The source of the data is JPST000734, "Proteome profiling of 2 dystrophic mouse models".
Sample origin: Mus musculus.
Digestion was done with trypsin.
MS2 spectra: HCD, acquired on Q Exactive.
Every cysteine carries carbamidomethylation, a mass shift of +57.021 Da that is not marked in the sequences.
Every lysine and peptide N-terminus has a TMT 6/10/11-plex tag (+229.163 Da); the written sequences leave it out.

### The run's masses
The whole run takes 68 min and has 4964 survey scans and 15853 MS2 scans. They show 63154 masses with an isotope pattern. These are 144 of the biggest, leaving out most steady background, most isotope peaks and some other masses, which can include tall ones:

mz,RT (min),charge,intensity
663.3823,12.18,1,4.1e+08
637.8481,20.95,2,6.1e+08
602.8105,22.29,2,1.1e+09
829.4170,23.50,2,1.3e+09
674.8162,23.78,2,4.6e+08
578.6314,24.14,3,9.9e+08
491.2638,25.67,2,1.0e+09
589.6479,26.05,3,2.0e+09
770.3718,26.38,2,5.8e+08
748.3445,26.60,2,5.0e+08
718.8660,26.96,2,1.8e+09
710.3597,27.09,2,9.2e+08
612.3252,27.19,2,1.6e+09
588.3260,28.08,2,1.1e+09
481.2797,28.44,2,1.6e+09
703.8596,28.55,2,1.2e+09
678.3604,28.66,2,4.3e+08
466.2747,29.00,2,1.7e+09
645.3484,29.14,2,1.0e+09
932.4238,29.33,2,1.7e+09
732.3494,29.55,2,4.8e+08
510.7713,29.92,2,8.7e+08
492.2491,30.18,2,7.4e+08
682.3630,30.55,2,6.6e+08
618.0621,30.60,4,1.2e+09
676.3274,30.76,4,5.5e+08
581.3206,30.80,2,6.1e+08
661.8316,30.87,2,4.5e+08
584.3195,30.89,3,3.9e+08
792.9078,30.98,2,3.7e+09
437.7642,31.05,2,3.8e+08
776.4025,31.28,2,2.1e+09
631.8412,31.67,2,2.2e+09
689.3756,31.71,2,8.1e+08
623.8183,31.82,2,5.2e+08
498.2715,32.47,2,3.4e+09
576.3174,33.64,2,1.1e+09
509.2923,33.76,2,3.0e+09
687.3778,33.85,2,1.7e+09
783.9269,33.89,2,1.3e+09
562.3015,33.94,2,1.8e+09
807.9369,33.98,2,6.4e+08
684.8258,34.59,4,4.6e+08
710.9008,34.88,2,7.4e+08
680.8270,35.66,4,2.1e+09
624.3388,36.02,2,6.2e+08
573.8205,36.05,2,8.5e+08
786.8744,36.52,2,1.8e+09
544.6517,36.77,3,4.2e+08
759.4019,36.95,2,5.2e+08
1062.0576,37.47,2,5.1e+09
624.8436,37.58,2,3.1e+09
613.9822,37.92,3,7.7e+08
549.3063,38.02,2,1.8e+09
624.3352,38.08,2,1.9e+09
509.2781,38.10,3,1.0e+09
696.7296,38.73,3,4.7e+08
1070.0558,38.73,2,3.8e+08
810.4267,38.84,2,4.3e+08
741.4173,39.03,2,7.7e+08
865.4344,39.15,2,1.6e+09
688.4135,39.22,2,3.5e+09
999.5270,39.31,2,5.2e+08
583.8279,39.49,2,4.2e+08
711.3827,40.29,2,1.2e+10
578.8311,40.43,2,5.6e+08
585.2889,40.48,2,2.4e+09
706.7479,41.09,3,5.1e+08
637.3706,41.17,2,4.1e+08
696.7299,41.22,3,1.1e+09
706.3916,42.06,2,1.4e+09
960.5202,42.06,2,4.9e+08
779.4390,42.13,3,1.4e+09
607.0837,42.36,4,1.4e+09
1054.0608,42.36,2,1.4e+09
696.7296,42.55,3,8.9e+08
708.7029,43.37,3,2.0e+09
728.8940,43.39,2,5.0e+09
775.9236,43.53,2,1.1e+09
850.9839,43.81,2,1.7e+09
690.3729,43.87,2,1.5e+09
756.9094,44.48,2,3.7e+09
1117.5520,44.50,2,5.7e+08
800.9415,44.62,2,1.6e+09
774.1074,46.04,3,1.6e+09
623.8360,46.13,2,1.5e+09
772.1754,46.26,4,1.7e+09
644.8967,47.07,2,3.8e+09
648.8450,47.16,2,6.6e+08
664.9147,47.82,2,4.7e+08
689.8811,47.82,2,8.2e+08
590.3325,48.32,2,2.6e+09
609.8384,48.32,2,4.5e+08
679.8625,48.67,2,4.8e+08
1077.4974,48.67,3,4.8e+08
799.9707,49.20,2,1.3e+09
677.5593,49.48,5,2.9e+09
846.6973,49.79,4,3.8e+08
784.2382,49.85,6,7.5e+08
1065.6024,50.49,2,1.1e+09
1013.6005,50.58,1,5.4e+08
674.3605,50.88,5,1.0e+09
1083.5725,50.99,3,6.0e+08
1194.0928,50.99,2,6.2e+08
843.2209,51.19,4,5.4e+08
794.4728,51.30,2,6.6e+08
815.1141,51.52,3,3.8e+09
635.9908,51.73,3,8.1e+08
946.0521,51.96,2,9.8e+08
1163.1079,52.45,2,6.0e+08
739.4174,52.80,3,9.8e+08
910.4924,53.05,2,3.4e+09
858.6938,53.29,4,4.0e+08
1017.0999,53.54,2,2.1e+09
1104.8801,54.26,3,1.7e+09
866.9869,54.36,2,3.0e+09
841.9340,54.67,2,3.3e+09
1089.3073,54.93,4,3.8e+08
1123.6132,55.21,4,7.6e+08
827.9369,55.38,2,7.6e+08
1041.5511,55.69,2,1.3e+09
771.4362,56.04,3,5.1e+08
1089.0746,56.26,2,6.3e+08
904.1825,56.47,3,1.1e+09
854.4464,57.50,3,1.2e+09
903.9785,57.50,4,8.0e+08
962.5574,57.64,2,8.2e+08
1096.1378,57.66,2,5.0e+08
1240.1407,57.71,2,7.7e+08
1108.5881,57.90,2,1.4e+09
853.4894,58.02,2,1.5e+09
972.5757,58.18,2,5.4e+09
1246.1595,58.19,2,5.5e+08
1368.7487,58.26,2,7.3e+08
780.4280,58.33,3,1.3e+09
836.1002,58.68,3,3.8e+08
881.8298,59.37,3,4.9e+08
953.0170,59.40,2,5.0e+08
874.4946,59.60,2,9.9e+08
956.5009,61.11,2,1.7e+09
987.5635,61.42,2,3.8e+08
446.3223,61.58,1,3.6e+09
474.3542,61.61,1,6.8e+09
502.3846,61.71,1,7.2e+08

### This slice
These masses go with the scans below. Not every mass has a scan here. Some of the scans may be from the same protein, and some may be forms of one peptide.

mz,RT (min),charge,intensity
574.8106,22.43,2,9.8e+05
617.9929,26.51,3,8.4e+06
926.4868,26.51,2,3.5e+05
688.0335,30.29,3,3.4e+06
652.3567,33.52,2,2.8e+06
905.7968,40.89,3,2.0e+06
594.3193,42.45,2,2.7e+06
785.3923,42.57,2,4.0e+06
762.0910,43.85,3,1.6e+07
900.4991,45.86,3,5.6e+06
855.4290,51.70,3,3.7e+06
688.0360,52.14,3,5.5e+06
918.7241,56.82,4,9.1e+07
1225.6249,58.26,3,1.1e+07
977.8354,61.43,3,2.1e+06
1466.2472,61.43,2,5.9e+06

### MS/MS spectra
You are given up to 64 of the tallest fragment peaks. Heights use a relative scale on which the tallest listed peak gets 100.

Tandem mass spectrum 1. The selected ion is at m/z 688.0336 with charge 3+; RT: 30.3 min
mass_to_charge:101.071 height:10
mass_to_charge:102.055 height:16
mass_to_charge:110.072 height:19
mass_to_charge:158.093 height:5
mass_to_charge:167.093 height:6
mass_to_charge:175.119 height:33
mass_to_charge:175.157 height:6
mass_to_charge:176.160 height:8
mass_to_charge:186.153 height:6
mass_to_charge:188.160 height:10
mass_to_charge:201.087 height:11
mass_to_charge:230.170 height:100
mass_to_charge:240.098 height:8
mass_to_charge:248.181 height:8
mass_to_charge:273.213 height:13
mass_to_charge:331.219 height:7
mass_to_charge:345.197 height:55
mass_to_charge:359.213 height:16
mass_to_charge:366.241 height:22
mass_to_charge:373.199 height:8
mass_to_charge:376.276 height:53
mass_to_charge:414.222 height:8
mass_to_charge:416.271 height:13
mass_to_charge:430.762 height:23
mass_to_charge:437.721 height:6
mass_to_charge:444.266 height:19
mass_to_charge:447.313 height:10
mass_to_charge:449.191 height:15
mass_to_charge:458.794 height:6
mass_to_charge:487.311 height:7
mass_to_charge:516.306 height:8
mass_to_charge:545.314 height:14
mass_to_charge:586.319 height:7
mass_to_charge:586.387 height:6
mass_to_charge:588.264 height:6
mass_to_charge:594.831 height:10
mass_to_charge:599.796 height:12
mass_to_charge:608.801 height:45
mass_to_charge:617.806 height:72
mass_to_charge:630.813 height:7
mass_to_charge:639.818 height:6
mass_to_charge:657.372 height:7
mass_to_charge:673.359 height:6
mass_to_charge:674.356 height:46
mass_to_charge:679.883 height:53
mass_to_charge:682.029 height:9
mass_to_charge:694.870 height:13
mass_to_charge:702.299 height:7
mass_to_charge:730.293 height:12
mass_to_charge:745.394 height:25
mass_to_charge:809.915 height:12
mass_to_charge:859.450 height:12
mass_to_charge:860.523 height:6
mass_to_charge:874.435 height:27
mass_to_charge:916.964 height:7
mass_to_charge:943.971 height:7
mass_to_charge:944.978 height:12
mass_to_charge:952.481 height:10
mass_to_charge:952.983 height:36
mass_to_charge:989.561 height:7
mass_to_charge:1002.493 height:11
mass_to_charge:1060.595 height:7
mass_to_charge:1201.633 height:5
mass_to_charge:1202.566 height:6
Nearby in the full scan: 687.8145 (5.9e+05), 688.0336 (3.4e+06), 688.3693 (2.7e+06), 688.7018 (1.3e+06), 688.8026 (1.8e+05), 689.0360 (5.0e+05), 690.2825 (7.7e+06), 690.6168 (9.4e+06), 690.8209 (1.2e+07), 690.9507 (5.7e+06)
Marked peaks: {"Q immonium": 101.07, "E immonium": 102.06, "y1-NH3": 158.09, "y1": 175.12, "cleaved tag": 230.17, "b1": 345.20, "y4 2+": 366.24, "a2": 416.27, "y5 2+": 430.76, "b2": 444.27, "b3": 545.31, "y8-NH3 2+": 586.32, "y3-NH3": 586.39, "y8 2+": 594.83, "b4": 674.36, "precursor-H2O 3+": 682.03, "y10 2+": 694.87, "b5": 745.39, "y12 2+": 809.92, "y13 2+": 859.45, "y5": 860.52, "b6": 874.44, "y6": 989.56, "b7": 1002.49, "y7": 1060.60, "b9": 1202.57}
Call: DVTEAEQAEEQAKR [very high, 99%]
Source protein: Transducin beta-like protein 3 (Tbl3, Q8C4J7)

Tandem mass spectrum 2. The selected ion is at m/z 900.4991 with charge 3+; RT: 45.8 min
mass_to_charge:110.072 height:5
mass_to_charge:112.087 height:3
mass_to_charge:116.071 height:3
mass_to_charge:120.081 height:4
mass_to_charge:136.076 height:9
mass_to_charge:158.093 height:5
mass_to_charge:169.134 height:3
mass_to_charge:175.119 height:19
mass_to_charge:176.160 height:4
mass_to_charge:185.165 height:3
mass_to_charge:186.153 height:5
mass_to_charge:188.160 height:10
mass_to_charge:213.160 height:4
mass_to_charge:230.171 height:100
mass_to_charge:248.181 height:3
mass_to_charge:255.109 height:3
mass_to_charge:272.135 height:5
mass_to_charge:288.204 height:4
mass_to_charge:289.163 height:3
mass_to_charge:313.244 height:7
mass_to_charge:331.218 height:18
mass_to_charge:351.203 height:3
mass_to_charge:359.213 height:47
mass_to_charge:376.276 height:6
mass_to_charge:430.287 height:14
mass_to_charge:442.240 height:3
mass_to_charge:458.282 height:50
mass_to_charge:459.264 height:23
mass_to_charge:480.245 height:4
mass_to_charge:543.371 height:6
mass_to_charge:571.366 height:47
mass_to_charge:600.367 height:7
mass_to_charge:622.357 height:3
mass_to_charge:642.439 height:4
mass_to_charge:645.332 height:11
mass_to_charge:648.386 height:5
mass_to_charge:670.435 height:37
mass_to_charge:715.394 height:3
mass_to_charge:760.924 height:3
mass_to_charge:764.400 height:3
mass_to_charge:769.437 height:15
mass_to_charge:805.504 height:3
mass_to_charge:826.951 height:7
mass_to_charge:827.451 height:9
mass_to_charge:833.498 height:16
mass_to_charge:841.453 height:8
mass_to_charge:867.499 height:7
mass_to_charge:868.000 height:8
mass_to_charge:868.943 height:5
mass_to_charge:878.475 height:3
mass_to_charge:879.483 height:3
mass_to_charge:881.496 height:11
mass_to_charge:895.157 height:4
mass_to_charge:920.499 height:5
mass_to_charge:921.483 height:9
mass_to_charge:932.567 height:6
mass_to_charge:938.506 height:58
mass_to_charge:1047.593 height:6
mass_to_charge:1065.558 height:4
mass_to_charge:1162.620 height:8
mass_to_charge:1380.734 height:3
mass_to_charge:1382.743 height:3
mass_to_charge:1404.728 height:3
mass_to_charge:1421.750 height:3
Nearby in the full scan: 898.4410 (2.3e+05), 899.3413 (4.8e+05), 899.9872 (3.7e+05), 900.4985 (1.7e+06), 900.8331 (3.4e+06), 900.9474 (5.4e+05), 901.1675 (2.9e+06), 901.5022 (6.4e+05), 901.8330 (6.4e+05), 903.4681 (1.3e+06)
Marked peaks: {"R-NH3 immonium": 112.09, "Y immonium": 136.08, "y1-NH3": 158.09, "y1": 175.12, "internal VI-CO": 185.17, "internal VI": 213.16, "cleaved tag": 230.17, "y2-NH3": 272.14, "y2": 289.16, "a1": 331.22, "internal PPVG": 351.20, "b1": 359.21, "a2": 430.29, "y4-NH3": 442.24, "b2": 458.28, "y4": 459.26, "internal PPVGE": 480.25, "a3": 543.37, "b3": 571.37, "internal NQK": 600.37, "a4": 642.44, "y6": 645.33, "y10 2+": 648.39, "b4": 670.44, "internal DNQK": 715.39, "y12-NH3 2+": 760.92, "y12 2+": 769.44, "a5": 805.50, "y13 2+": 826.95, "y13 2+ isotope": 827.45, "b5": 833.50, "y8": 841.45, "b11 2+": 881.50, "y9-H2O": 920.50, "y9-NH3": 921.48, "b6": 932.57, "y9": 938.51, "b7": 1047.59, "b8": 1162.62, "b10": 1404.73}
Call: EVIVYVDDNQKPPVGEGLNR [very high, 99%]
Source protein: Nuclear pore complex protein Nup98-Nup96 (Nup98, Q6PFD9)

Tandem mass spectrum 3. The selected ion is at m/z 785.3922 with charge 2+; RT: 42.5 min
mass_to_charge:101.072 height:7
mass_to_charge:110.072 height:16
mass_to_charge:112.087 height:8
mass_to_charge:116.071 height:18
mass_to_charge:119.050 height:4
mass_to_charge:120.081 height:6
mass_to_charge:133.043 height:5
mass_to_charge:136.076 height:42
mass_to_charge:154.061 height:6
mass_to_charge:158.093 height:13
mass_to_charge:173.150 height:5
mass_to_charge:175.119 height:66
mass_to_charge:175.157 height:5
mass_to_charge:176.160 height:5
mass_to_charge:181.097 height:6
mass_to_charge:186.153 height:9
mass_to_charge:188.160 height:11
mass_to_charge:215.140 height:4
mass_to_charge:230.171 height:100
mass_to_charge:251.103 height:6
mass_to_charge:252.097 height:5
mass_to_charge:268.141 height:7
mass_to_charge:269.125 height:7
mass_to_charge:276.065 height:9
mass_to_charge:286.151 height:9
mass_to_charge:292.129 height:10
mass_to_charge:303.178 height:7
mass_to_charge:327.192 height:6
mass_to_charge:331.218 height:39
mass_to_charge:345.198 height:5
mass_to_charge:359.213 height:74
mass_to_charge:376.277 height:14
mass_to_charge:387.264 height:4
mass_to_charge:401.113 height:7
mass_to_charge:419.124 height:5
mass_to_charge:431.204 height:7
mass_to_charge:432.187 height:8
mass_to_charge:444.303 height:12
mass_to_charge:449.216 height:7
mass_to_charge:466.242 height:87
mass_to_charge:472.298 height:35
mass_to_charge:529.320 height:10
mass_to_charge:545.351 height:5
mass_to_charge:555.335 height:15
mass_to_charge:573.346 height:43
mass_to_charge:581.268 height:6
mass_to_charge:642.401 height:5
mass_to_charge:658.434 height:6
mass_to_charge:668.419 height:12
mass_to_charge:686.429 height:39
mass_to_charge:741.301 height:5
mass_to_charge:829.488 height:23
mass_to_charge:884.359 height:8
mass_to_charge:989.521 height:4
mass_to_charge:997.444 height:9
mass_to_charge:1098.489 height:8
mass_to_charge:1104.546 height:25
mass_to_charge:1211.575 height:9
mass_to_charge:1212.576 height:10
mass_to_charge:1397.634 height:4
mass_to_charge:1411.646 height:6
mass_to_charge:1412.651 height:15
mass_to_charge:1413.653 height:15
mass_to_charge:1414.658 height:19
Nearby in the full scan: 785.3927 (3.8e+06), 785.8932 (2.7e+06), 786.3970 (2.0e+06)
Marked peaks: {"Q immonium": 101.07, "R-NH3 immonium": 112.09, "C(cam) immonium": 133.04, "Y immonium": 136.08, "y1-NH3": 158.09, "y1": 175.12, "internal LT": 215.14, "cleaved tag": 230.17, "internal CD": 276.07, "y2-NH3": 286.15, "internal YQ": 292.13, "y2": 303.18, "a1": 331.22, "b1": 359.21, "internal E[Methyl]CD-H2O": 401.11, "internal E[Methyl]CD": 419.12, "a2": 444.30, "y3-NH3": 449.22, "y3": 466.24, "b2": 472.30, "a3": 545.35, "b3-H2O": 555.34, "b3": 573.35, "y4": 581.27, "a4": 658.43, "b4-H2O": 668.42, "b4": 686.43, "y5": 741.30, "b5": 829.49, "y6": 884.36, "b6": 989.52, "y7": 997.44, "y8": 1098.49, "b7": 1104.55, "y9": 1211.58, "y9 isotope": 1212.58}
Call: ELTLE[Methyl]CDYQR [high, 90%]
Source protein: Atypical kinase COQ8A, mitochondrial (Coq8a, Q60936)

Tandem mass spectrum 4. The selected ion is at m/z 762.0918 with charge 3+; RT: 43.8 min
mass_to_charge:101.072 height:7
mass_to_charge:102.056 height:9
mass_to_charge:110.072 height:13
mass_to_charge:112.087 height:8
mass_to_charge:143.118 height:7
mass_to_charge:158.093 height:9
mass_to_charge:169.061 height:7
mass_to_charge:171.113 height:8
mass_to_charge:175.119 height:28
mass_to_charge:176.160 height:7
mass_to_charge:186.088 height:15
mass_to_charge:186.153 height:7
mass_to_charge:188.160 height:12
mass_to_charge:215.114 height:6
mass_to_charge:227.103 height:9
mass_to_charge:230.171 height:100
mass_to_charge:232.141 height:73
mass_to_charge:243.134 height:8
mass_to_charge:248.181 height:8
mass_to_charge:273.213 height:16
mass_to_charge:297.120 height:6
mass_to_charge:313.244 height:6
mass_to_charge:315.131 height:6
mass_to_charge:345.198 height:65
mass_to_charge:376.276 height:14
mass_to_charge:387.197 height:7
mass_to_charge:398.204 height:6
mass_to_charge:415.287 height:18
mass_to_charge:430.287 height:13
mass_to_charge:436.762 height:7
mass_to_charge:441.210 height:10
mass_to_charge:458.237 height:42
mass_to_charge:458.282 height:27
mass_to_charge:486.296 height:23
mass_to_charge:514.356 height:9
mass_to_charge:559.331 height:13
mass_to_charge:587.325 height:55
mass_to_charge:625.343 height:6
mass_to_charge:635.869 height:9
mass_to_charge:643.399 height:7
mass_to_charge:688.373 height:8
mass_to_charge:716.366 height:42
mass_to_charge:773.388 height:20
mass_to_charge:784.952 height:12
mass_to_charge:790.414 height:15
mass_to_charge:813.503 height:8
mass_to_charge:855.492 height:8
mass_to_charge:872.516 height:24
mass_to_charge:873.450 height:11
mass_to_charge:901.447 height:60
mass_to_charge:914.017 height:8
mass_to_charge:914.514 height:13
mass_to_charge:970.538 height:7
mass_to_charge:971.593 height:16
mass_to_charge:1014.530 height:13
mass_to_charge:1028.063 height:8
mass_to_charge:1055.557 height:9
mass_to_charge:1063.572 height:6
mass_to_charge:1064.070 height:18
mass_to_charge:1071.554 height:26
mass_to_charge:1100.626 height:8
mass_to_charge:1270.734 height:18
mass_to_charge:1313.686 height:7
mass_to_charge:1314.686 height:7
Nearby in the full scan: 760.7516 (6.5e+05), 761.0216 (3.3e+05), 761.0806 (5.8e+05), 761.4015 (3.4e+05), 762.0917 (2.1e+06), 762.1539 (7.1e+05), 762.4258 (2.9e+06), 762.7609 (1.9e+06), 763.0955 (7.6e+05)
Marked peaks: {"Q immonium": 101.07, "E immonium": 102.06, "R-NH3 immonium": 112.09, "internal LG-CO": 143.12, "y1-NH3": 158.09, "internal LG": 171.11, "y1": 175.12, "internal GQ": 186.09, "y2-NH3": 215.11, "internal PE": 227.10, "cleaved tag": 230.17, "y2": 232.14, "internal LE": 243.13, "internal EGQ-H2O": 297.12, "internal EGQ": 315.13, "b1": 345.20, "internal GK": 415.29, "a2": 430.29, "y6 2+": 436.76, "y4-NH3": 441.21, "y4": 458.24, "b2": 458.28, "y7 2+": 486.30, "internal VGK": 514.36, "a3": 559.33, "b3": 587.33, "y10 2+": 635.87, "internal EVGK": 643.40, "a4": 688.37, "b4": 716.37, "b5": 773.39, "y13 2+": 784.95, "y6-NH3": 855.49, "y6": 872.52, "a6": 873.45, "b6": 901.45, "b13 2+": 914.02, "b13 2+ isotope": 914.51, "y16 2+": 970.54, "y7": 971.59, "b7": 1014.53, "b8": 1071.55, "y8": 1100.63, "y10": 1270.73, "b10": 1313.69, "b10 isotope": 1314.69}
Call: DLEEGQLGLEVGKPEGR [very high, 99%]
Source protein: Chondroitin sulfate proteoglycan 4 (Cspg4, Q8VHY0)

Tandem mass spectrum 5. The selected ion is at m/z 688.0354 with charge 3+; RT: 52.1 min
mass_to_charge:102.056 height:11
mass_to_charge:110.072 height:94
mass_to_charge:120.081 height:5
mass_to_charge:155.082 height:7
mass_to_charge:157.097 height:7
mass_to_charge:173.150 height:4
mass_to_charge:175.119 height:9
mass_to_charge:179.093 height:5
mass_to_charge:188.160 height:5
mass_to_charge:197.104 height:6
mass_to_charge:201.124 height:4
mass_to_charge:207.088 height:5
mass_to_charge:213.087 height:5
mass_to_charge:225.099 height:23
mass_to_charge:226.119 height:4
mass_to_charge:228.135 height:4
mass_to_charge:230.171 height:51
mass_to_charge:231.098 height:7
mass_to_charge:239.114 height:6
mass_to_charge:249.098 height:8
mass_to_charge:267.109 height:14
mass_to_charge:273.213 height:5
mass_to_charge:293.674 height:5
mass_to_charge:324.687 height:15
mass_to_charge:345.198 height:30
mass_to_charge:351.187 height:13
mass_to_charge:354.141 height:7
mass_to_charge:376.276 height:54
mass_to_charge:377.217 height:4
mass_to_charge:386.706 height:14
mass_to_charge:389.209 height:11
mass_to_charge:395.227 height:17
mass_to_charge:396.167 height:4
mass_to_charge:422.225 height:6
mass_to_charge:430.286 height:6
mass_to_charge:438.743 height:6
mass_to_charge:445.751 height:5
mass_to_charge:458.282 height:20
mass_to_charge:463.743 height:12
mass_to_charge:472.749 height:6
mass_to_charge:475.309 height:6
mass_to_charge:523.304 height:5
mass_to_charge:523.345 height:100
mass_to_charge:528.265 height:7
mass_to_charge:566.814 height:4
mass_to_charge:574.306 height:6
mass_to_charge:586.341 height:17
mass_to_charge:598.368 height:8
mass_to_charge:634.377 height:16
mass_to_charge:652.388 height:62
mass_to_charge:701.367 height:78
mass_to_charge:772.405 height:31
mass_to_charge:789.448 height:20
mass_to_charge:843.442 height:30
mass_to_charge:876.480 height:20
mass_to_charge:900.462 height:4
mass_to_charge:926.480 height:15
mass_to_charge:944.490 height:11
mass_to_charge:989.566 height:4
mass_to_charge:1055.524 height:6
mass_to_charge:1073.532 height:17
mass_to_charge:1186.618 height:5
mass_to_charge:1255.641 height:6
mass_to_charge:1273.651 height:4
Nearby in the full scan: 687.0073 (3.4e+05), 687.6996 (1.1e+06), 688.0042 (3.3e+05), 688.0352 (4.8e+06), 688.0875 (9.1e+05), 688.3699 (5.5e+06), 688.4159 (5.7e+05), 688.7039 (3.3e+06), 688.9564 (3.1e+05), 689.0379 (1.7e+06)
Marked peaks: {"E immonium": 102.06, "H immonium": 110.07, "F immonium": 120.08, "internal SH-CO": 197.10, "internal LS": 201.12, "internal SH-H2O": 207.09, "internal TE-H2O": 213.09, "internal SH": 225.10, "cleaved tag": 230.17, "internal TE": 231.10, "internal HE-CO": 239.11, "internal HE-H2O": 249.10, "internal HE": 267.11, "b1": 345.20, "internal SHE": 354.14, "y1": 376.28, "y4 2+": 395.23, "a2": 430.29, "y5 2+": 438.74, "b2": 458.28, "y2": 523.35, "b3": 586.34, "y3-H2O": 634.38, "y3": 652.39, "b4": 701.37, "b5": 772.41, "y4": 789.45, "b6": 843.44, "y5": 876.48, "b7-H2O": 926.48, "b7": 944.49, "y6": 989.57, "b8-H2O": 1055.52, "b8": 1073.53, "b9": 1186.62, "b10-H2O": 1255.64, "b10": 1273.65}
Call: DLQDAATELSHEFK [very high, 99%]
Source protein: FYVE and coiled-coil domain-containing protein 1 (Fyco1, Q8VDC1)

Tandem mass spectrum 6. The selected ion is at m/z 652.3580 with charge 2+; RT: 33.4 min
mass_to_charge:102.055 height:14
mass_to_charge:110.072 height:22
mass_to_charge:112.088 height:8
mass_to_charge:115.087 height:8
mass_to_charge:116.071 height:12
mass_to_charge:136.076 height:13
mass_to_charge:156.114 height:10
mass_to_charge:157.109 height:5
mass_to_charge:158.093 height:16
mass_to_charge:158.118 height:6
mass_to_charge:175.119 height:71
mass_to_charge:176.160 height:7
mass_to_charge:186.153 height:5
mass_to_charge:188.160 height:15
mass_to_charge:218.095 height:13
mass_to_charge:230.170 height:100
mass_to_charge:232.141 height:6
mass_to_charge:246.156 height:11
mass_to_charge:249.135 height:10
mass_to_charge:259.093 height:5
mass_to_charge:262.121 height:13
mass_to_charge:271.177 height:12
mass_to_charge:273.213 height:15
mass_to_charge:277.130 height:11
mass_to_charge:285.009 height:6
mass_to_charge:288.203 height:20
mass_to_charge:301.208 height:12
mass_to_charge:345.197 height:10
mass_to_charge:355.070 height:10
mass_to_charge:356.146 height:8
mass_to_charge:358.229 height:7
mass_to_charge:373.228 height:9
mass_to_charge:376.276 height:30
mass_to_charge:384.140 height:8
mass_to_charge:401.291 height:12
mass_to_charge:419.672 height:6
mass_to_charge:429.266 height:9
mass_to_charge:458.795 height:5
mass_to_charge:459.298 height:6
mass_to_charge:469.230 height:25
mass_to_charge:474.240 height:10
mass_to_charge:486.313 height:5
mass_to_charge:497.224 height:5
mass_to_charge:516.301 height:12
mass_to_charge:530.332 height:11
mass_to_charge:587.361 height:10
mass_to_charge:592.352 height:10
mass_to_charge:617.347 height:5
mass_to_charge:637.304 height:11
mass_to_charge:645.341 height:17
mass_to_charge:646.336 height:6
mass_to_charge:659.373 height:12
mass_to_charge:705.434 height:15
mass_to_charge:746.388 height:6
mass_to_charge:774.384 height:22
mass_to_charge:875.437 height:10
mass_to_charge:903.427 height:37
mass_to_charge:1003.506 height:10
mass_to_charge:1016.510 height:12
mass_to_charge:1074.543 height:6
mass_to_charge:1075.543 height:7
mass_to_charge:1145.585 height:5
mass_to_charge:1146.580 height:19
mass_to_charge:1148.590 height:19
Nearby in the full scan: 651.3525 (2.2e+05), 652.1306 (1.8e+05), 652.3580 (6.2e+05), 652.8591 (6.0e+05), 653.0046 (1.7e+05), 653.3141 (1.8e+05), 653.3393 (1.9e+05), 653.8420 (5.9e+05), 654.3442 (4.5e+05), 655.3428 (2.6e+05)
Marked peaks: {"E immonium": 102.06, "R-NH3 immonium": 112.09, "y1-H2O": 157.11, "y1-NH3": 158.09, "y1": 175.12, "cleaved tag": 230.17, "y2-NH3": 271.18, "a1": 273.21, "y2": 288.20, "b1": 301.21, "b2": 358.23, "y3": 401.29, "b3": 429.27, "b4": 516.30, "y4": 530.33, "a5": 617.35, "b5": 645.34, "y5": 659.37, "a6": 746.39, "b6": 774.38, "a7": 875.44, "b7": 903.43, "y9": 1003.51, "b8": 1016.51}
Call: AGASEEELLR [very high, 99%]
Source protein: Molybdenum cofactor biosynthesis protein 1 (Mocs1, Q5RKZ7)

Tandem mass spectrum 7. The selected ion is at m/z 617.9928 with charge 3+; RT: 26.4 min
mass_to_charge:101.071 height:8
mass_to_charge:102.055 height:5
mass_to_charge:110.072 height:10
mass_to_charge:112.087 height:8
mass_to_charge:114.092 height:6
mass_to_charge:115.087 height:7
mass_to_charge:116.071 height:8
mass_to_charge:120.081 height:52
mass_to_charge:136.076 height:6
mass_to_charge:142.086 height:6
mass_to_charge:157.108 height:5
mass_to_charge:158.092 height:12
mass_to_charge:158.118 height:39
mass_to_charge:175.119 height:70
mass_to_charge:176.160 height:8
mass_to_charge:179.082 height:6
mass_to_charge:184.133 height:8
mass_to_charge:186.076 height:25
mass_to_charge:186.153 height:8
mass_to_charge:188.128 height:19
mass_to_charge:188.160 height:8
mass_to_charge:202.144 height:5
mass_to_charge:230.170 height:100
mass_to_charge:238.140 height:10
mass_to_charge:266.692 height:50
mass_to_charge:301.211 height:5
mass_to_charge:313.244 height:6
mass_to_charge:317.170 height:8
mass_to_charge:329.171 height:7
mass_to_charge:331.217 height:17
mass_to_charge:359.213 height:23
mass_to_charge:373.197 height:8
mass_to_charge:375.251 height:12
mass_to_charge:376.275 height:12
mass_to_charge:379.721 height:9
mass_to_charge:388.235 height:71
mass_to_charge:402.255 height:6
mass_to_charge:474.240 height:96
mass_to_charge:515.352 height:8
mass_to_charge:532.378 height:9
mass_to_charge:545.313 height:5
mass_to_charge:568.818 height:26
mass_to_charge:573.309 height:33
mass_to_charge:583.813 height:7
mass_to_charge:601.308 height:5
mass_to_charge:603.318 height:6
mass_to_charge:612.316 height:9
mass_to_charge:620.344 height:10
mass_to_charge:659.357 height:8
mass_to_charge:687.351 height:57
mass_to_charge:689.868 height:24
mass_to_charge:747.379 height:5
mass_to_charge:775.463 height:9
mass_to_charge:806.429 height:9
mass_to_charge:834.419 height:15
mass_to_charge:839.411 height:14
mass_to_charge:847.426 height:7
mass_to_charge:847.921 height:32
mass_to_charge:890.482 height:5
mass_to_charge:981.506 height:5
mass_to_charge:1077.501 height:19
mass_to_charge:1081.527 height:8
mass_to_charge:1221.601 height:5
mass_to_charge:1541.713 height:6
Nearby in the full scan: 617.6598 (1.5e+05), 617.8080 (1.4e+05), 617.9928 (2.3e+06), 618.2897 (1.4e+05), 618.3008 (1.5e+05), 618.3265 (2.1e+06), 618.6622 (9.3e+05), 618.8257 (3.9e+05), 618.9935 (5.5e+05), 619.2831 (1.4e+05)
Marked peaks: {"Q immonium": 101.07, "E immonium": 102.06, "R-NH3 immonium": 112.09, "F immonium": 120.08, "y1-H2O": 157.11, "y1-NH3": 158.09, "y1": 175.12, "cleaved tag": 230.17, "y2 2+": 266.69, "y3 2+": 331.22, "b1": 359.21, "y4-NH3 2+": 379.72, "y4 2+": 388.24, "b2": 474.24, "y2-NH3": 515.35, "y2": 532.38, "a3": 545.31, "b3": 573.31, "precursor-NH3 3+": 612.32, "a4": 659.36, "b4": 687.35, "y9 2+": 689.87, "y10 2+": 747.38, "y4": 775.46, "a5": 806.43, "b5": 834.42, "y5": 890.48, "b7": 1077.50}
Call: EDVNFQDNEKR [very high, 99%]
Source protein: Serine/threonine-protein phosphatase 6 regulatory ankyrin repeat subunit A (Ankrd28, Q505D1)

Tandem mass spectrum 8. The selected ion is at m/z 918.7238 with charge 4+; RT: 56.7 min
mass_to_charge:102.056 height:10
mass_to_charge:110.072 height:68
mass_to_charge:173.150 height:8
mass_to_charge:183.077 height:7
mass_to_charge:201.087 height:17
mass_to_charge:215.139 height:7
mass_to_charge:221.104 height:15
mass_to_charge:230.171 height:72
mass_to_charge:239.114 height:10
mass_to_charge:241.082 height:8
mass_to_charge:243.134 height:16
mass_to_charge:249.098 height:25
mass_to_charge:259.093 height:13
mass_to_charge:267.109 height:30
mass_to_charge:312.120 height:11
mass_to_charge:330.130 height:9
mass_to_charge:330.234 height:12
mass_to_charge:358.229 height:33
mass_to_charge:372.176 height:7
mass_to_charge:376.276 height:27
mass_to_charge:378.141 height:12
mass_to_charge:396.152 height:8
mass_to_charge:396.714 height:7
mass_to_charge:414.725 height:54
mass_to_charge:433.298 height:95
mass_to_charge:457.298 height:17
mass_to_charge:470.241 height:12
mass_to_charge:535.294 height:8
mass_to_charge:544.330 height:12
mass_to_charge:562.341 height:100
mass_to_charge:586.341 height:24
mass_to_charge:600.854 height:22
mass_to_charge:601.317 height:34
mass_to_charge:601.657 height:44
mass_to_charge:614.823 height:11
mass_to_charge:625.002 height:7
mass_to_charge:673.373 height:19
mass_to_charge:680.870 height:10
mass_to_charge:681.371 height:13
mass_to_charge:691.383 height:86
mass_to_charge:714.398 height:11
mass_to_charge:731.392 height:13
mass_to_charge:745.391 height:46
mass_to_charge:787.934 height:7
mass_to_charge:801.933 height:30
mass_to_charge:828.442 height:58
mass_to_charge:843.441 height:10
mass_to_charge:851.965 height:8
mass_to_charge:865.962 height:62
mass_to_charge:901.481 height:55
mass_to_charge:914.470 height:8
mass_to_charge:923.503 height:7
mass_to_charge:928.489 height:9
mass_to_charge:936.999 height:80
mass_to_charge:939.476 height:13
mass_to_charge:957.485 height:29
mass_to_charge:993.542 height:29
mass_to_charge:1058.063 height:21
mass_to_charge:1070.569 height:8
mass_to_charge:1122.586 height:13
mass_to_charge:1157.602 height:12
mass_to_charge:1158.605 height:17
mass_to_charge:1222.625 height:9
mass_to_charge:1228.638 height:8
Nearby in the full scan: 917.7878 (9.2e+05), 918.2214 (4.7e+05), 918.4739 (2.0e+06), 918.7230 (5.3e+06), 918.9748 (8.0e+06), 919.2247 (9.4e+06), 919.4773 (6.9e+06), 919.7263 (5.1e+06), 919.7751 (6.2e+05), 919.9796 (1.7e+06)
Marked peaks: {"E immonium": 102.06, "H immonium": 110.07, "internal EA-H2O": 183.08, "internal EA": 201.09, "internal EL-CO": 215.14, "cleaved tag": 230.17, "internal EH-CO": 239.11, "internal EE-H2O": 241.08, "internal EL": 243.13, "internal EH-H2O": 249.10, "internal EE": 259.09, "internal EH": 267.11, "internal EEA-H2O": 312.12, "internal EEA": 330.13, "a1": 330.23, "b1": 358.23, "internal LEE": 372.18, "y1": 376.28, "internal EHE-H2O": 378.14, "internal EHE": 396.15, "y5 2+": 414.73, "y2": 433.30, "b2": 457.30, "y6-H2O 2+": 470.24, "y3-H2O": 544.33, "y3": 562.34, "b3": 586.34, "b6 2+": 600.85, "y9 2+": 614.82, "y4-H2O": 673.37, "b7 2+": 680.87, "b7 2+ isotope": 681.37, "y4": 691.38, "b4": 714.40, "b8 2+": 745.39, "b9 2+": 801.93, "y5": 828.44, "b5": 843.44, "b10 2+": 865.96, "b11 2+": 901.48, "precursor-NH3 4+": 914.47, "b12-NH3 2+": 928.49, "b12 2+": 937.00, "y6-H2O": 939.48, "y6": 957.49, "b13 2+": 993.54, "b14 2+": 1058.06, "y7": 1070.57, "b15 2+": 1122.59, "y8": 1157.60, "y8 isotope": 1158.61, "b17 2+": 1222.63, "y9": 1228.64}
Call: QVEQEKCELQAALEEAEASLEHEEGK [low, 50%] / QVEQEKCEIQAALEEAEASLEHEEGK [low, 50%]
Source protein: Myosin-2 (Myh2, G3UW82) (or a close relative)

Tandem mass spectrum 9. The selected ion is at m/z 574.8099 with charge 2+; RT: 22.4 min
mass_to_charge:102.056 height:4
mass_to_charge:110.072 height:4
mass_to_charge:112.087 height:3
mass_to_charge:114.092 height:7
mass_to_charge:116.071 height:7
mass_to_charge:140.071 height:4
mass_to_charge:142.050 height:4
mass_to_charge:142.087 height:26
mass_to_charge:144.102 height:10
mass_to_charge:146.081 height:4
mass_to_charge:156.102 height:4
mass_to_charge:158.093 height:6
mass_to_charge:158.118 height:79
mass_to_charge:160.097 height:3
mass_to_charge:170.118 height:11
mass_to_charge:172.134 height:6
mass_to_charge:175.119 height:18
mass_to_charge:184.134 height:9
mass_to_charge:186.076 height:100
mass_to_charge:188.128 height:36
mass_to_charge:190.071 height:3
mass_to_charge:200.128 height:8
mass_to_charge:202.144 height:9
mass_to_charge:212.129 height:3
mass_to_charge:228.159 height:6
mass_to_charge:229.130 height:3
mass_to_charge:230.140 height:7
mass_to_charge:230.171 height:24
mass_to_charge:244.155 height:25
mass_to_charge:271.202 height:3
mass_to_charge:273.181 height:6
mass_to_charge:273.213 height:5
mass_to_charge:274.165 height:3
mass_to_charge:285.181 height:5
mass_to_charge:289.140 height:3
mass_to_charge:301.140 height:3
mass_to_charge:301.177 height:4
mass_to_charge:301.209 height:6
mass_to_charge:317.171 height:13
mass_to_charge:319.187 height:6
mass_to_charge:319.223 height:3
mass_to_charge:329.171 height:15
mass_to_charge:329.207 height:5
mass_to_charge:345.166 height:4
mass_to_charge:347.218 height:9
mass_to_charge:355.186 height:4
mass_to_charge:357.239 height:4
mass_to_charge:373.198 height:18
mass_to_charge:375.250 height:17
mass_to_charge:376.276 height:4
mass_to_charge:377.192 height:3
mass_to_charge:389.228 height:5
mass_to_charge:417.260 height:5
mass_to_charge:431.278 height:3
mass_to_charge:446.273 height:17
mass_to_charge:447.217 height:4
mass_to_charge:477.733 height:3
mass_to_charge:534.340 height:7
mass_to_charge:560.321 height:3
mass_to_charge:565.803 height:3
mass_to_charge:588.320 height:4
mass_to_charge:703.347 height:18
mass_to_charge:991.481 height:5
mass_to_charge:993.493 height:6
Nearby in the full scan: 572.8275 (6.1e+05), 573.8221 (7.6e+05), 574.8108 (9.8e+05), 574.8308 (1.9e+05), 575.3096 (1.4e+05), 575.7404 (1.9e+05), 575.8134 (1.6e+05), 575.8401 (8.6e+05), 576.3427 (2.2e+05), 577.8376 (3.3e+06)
Marked peaks: {"E immonium": 102.06, "R-NH3 immonium": 112.09, "y1-NH3": 158.09, "y1": 175.12, "y2-NH3": 229.13, "cleaved tag": 230.17, "a1": 273.21, "b1": 301.21, "a3": 431.28, "y4": 446.27, "a4": 560.32, "precursor-H2O 2+": 565.80, "b4": 588.32, "b5": 703.35}
Call: ASAEDLSAR [high, 90%]
Source protein: Cardiac-enriched FHL2-interacting protein (CEFIP, D3Z1D3)

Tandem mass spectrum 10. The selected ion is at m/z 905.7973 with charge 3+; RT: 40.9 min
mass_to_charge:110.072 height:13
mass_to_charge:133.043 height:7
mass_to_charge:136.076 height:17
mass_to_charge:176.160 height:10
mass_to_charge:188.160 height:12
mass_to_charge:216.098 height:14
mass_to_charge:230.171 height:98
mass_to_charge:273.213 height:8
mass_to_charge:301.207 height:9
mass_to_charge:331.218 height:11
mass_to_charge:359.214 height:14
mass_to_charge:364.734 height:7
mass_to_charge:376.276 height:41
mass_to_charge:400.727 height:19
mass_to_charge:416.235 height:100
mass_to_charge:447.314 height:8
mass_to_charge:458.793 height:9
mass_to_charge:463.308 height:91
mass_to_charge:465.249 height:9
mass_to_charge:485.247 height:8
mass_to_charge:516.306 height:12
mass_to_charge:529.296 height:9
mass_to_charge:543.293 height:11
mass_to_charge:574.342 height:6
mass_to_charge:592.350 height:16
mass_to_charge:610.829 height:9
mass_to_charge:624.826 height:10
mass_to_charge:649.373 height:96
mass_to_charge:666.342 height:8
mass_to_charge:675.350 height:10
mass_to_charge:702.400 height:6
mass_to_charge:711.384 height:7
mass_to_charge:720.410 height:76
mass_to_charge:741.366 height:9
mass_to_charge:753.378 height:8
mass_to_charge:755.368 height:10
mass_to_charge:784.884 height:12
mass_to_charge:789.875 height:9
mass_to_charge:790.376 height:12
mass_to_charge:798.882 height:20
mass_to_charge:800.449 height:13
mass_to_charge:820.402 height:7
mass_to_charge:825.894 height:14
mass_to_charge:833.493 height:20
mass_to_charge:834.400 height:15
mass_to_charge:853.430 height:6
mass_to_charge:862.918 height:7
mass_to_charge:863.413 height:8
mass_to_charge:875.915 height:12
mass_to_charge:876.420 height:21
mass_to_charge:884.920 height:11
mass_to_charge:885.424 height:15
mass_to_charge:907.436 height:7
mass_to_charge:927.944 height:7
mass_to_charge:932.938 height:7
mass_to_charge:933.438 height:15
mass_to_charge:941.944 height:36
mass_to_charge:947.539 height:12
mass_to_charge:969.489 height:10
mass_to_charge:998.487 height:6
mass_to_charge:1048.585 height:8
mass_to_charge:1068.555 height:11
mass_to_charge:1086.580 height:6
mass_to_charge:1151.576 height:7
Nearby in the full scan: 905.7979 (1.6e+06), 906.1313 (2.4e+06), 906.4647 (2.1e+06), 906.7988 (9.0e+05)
Marked peaks: {"C(cam) immonium": 133.04, "Y immonium": 136.08, "internal TN": 216.10, "cleaved tag": 230.17, "a1": 273.21, "b1": 301.21, "y1": 376.28, "b5 2+": 400.73, "b2": 416.24, "y2": 463.31, "b6 2+": 465.25, "b7-NH3 2+": 485.25, "b8 2+": 543.29, "y3-H2O": 574.34, "y3": 592.35, "b9 2+": 624.83, "y4": 649.37, "b10-H2O 2+": 666.34, "b10 2+": 675.35, "y5-H2O": 702.40, "y5": 720.41, "b11 2+": 755.37, "b12-H2O 2+": 789.88, "b12-H2O 2+ isotope": 790.38, "b12 2+": 798.88, "b5": 800.45, "b13-NH3 2+": 825.89, "y6": 833.49, "b13 2+": 834.40, "b14-H2O 2+": 875.92, "b14-H2O 2+ isotope": 876.42, "b14 2+": 884.92, "b14 2+ isotope": 885.42, "b15-H2O 2+": 932.94, "b15-NH3 2+": 933.44, "b15 2+": 941.94, "y7": 947.54, "b7-NH3": 969.49, "b16 2+": 998.49, "y8": 1048.59, "b8-NH3": 1068.56}
Call: ADLRDEGVYTCSATNLAGESK [very high, 99%]
Source protein: Hemicentin-2 (Hmcn2, A2AJ76)

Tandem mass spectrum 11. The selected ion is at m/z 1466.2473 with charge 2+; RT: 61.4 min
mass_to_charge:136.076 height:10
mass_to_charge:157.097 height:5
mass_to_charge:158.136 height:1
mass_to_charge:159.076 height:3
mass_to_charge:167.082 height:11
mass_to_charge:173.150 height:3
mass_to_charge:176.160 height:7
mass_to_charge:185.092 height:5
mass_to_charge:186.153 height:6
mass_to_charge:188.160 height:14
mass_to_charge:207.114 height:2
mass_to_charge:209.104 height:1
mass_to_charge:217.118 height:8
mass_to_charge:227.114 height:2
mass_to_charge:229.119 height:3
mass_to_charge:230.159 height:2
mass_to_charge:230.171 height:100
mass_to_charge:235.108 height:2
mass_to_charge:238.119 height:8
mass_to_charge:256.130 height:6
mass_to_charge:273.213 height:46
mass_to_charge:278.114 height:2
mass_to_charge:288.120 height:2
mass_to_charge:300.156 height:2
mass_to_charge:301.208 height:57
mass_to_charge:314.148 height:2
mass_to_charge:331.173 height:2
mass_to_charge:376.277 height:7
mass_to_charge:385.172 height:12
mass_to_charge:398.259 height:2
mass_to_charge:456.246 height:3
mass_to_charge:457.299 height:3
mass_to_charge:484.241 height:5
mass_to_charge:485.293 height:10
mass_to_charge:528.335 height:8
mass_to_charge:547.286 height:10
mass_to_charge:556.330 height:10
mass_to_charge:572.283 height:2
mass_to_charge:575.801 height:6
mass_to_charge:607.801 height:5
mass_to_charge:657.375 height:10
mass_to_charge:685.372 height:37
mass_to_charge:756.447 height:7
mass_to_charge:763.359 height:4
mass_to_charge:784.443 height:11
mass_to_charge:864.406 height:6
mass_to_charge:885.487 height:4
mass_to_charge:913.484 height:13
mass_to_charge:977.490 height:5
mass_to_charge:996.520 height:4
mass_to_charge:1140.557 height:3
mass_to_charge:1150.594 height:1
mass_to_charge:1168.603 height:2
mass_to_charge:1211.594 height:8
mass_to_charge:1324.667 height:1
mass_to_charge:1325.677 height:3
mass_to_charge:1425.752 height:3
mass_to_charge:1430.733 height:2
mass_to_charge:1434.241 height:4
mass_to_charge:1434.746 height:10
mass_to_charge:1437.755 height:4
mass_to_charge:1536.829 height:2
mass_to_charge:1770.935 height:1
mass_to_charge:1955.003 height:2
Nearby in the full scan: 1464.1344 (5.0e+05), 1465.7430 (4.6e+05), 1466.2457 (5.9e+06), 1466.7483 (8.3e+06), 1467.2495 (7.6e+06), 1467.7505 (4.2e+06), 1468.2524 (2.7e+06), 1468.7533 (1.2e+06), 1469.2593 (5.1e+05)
Marked peaks: {"Y immonium": 136.08, "internal PS-CO": 157.10, "internal SA": 159.08, "internal PS-H2O": 167.08, "internal PS": 185.09, "internal AY-CO": 207.11, "y2": 217.12, "internal EV": 229.12, "cleaved tag": 230.17, "internal AY": 235.11, "internal PSA-H2O": 238.12, "internal PSA": 256.13, "a1": 273.21, "internal SAE": 288.12, "internal AEV": 300.16, "b1": 301.21, "internal SSR": 331.17, "internal PSAE": 385.17, "b2": 398.26, "a3": 457.30, "internal PSAEV": 484.24, "b3": 485.29, "a4": 528.34, "y5": 547.29, "b4": 556.33, "a5": 657.38, "b5": 685.37, "a6": 756.45, "y7": 763.36, "b6": 784.44, "y8": 864.41, "a7": 885.49, "b7": 913.48, "y9": 977.49, "b8-CH4SO": 996.52, "y10": 1140.56, "b10-CH4SO": 1168.60, "y11": 1211.59, "y12": 1324.67, "b12-CH4SO": 1430.73, "precursor-CH4SO 2+": 1434.24, "precursor-CH4SO 2+ isotope": 1434.75, "y13": 1437.76, "y14": 1536.83, "y16": 1770.94, "b16": 1955.00}
Call: APSAEVEM[Oxidation]TAYVLLAYLTSESSRPT [very high, 99%]
Source protein: Pregnancy zone protein (Pzp, Q61838)

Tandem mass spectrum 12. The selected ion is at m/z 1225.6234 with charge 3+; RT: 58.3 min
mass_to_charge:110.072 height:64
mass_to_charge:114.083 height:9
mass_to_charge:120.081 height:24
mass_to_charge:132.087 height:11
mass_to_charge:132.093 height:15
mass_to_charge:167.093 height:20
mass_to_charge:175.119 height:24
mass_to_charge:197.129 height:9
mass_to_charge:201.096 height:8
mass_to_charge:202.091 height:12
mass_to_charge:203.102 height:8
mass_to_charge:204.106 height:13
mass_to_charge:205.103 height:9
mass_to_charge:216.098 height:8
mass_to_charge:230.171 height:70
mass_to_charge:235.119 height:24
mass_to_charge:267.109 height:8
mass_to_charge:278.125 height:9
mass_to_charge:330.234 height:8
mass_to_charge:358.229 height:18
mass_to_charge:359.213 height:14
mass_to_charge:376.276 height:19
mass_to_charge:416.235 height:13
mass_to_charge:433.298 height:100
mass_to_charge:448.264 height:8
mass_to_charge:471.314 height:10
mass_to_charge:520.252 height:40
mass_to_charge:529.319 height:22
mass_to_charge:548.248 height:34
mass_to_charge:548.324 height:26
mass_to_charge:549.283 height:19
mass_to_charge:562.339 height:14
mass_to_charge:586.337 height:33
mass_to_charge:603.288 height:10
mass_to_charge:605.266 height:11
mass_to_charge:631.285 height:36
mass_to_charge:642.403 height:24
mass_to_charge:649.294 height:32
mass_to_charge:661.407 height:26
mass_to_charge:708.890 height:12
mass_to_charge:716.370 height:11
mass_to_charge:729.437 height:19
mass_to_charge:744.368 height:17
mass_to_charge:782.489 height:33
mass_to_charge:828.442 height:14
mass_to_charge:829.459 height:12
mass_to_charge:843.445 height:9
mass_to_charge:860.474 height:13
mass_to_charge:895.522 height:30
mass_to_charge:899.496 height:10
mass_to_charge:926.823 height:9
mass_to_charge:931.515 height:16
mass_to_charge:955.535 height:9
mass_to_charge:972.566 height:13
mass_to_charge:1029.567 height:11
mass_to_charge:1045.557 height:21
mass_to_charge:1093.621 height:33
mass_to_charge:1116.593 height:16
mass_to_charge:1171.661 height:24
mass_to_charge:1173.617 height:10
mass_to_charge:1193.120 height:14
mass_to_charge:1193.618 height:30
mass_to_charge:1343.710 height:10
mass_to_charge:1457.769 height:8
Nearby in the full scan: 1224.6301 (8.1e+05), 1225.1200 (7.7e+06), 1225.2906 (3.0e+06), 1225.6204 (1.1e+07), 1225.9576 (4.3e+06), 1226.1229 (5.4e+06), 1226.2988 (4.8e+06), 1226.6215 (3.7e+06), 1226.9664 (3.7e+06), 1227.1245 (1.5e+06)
Marked peaks: {"H immonium": 110.07, "cleaved tag": 230.17, "a1": 330.23, "b1": 358.23, "y1": 376.28, "y2": 433.30, "y3": 562.34, "b3": 586.34, "y5": 828.44, "b5": 843.45, "b7-NH3": 1343.71}
Call: QVEQEKCELQ[Deamidated]AALEEAEASLEHEEGK at M+2 [low, 55%] / QVEQEKCELQAALEEAEASLEHEEGK at M+3 [very low, 15%] / QVEQEKCEIQAALEEAEASLEHEEGK at M+3 [very low, 15%]
Source protein: Myosin-2 (Myh2, G3UW82) (or a close relative)

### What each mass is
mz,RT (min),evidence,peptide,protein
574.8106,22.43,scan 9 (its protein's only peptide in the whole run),ASAEDLSAR,CEFIP (rests on one peptide)
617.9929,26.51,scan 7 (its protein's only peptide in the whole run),EDVNFQDNEKR,Ankrd28 (rests on one peptide)
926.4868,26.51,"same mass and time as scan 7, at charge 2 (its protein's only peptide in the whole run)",EDVNFQDNEKR,Ankrd28 (rests on one peptide)
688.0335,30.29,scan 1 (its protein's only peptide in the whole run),DVTEAEQAEEQAKR,Tbl3 (rests on one peptide)
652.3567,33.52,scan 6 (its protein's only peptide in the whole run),AGASEEELLR,Mocs1 (rests on one peptide)
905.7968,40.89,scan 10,ADLRDEGVYTCSATNLAGESK,Hmcn2
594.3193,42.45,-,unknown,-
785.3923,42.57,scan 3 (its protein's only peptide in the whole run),ELTLE[Methyl]CDYQR,Coq8a (rests on one peptide)
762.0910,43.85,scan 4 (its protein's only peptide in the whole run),DLEEGQLGLEVGKPEGR,Cspg4 (rests on one peptide)
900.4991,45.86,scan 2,EVIVYVDDNQKPPVGEGLNR,Nup98
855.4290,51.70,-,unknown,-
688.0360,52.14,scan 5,DLQDAATELSHEFK,Fyco1
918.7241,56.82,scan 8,QVEQEKCELQAALEEAEASLEHEEGK (I or L uncertain),Myh2 (or a close relative)
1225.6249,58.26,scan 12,QVEQEKCELQ[Deamidated]AALEEAEASLEHEEGK at M+2 (I or L uncertain),Myh2 (or a close relative)
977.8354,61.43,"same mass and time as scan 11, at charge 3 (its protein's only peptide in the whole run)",APSAEVEM[Oxidation]TAYVLLAYLTSESSRPT,Pzp (rests on one peptide)
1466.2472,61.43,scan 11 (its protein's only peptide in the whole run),APSAEVEM[Oxidation]TAYVLLAYLTSESSRPT,Pzp (rests on one peptide)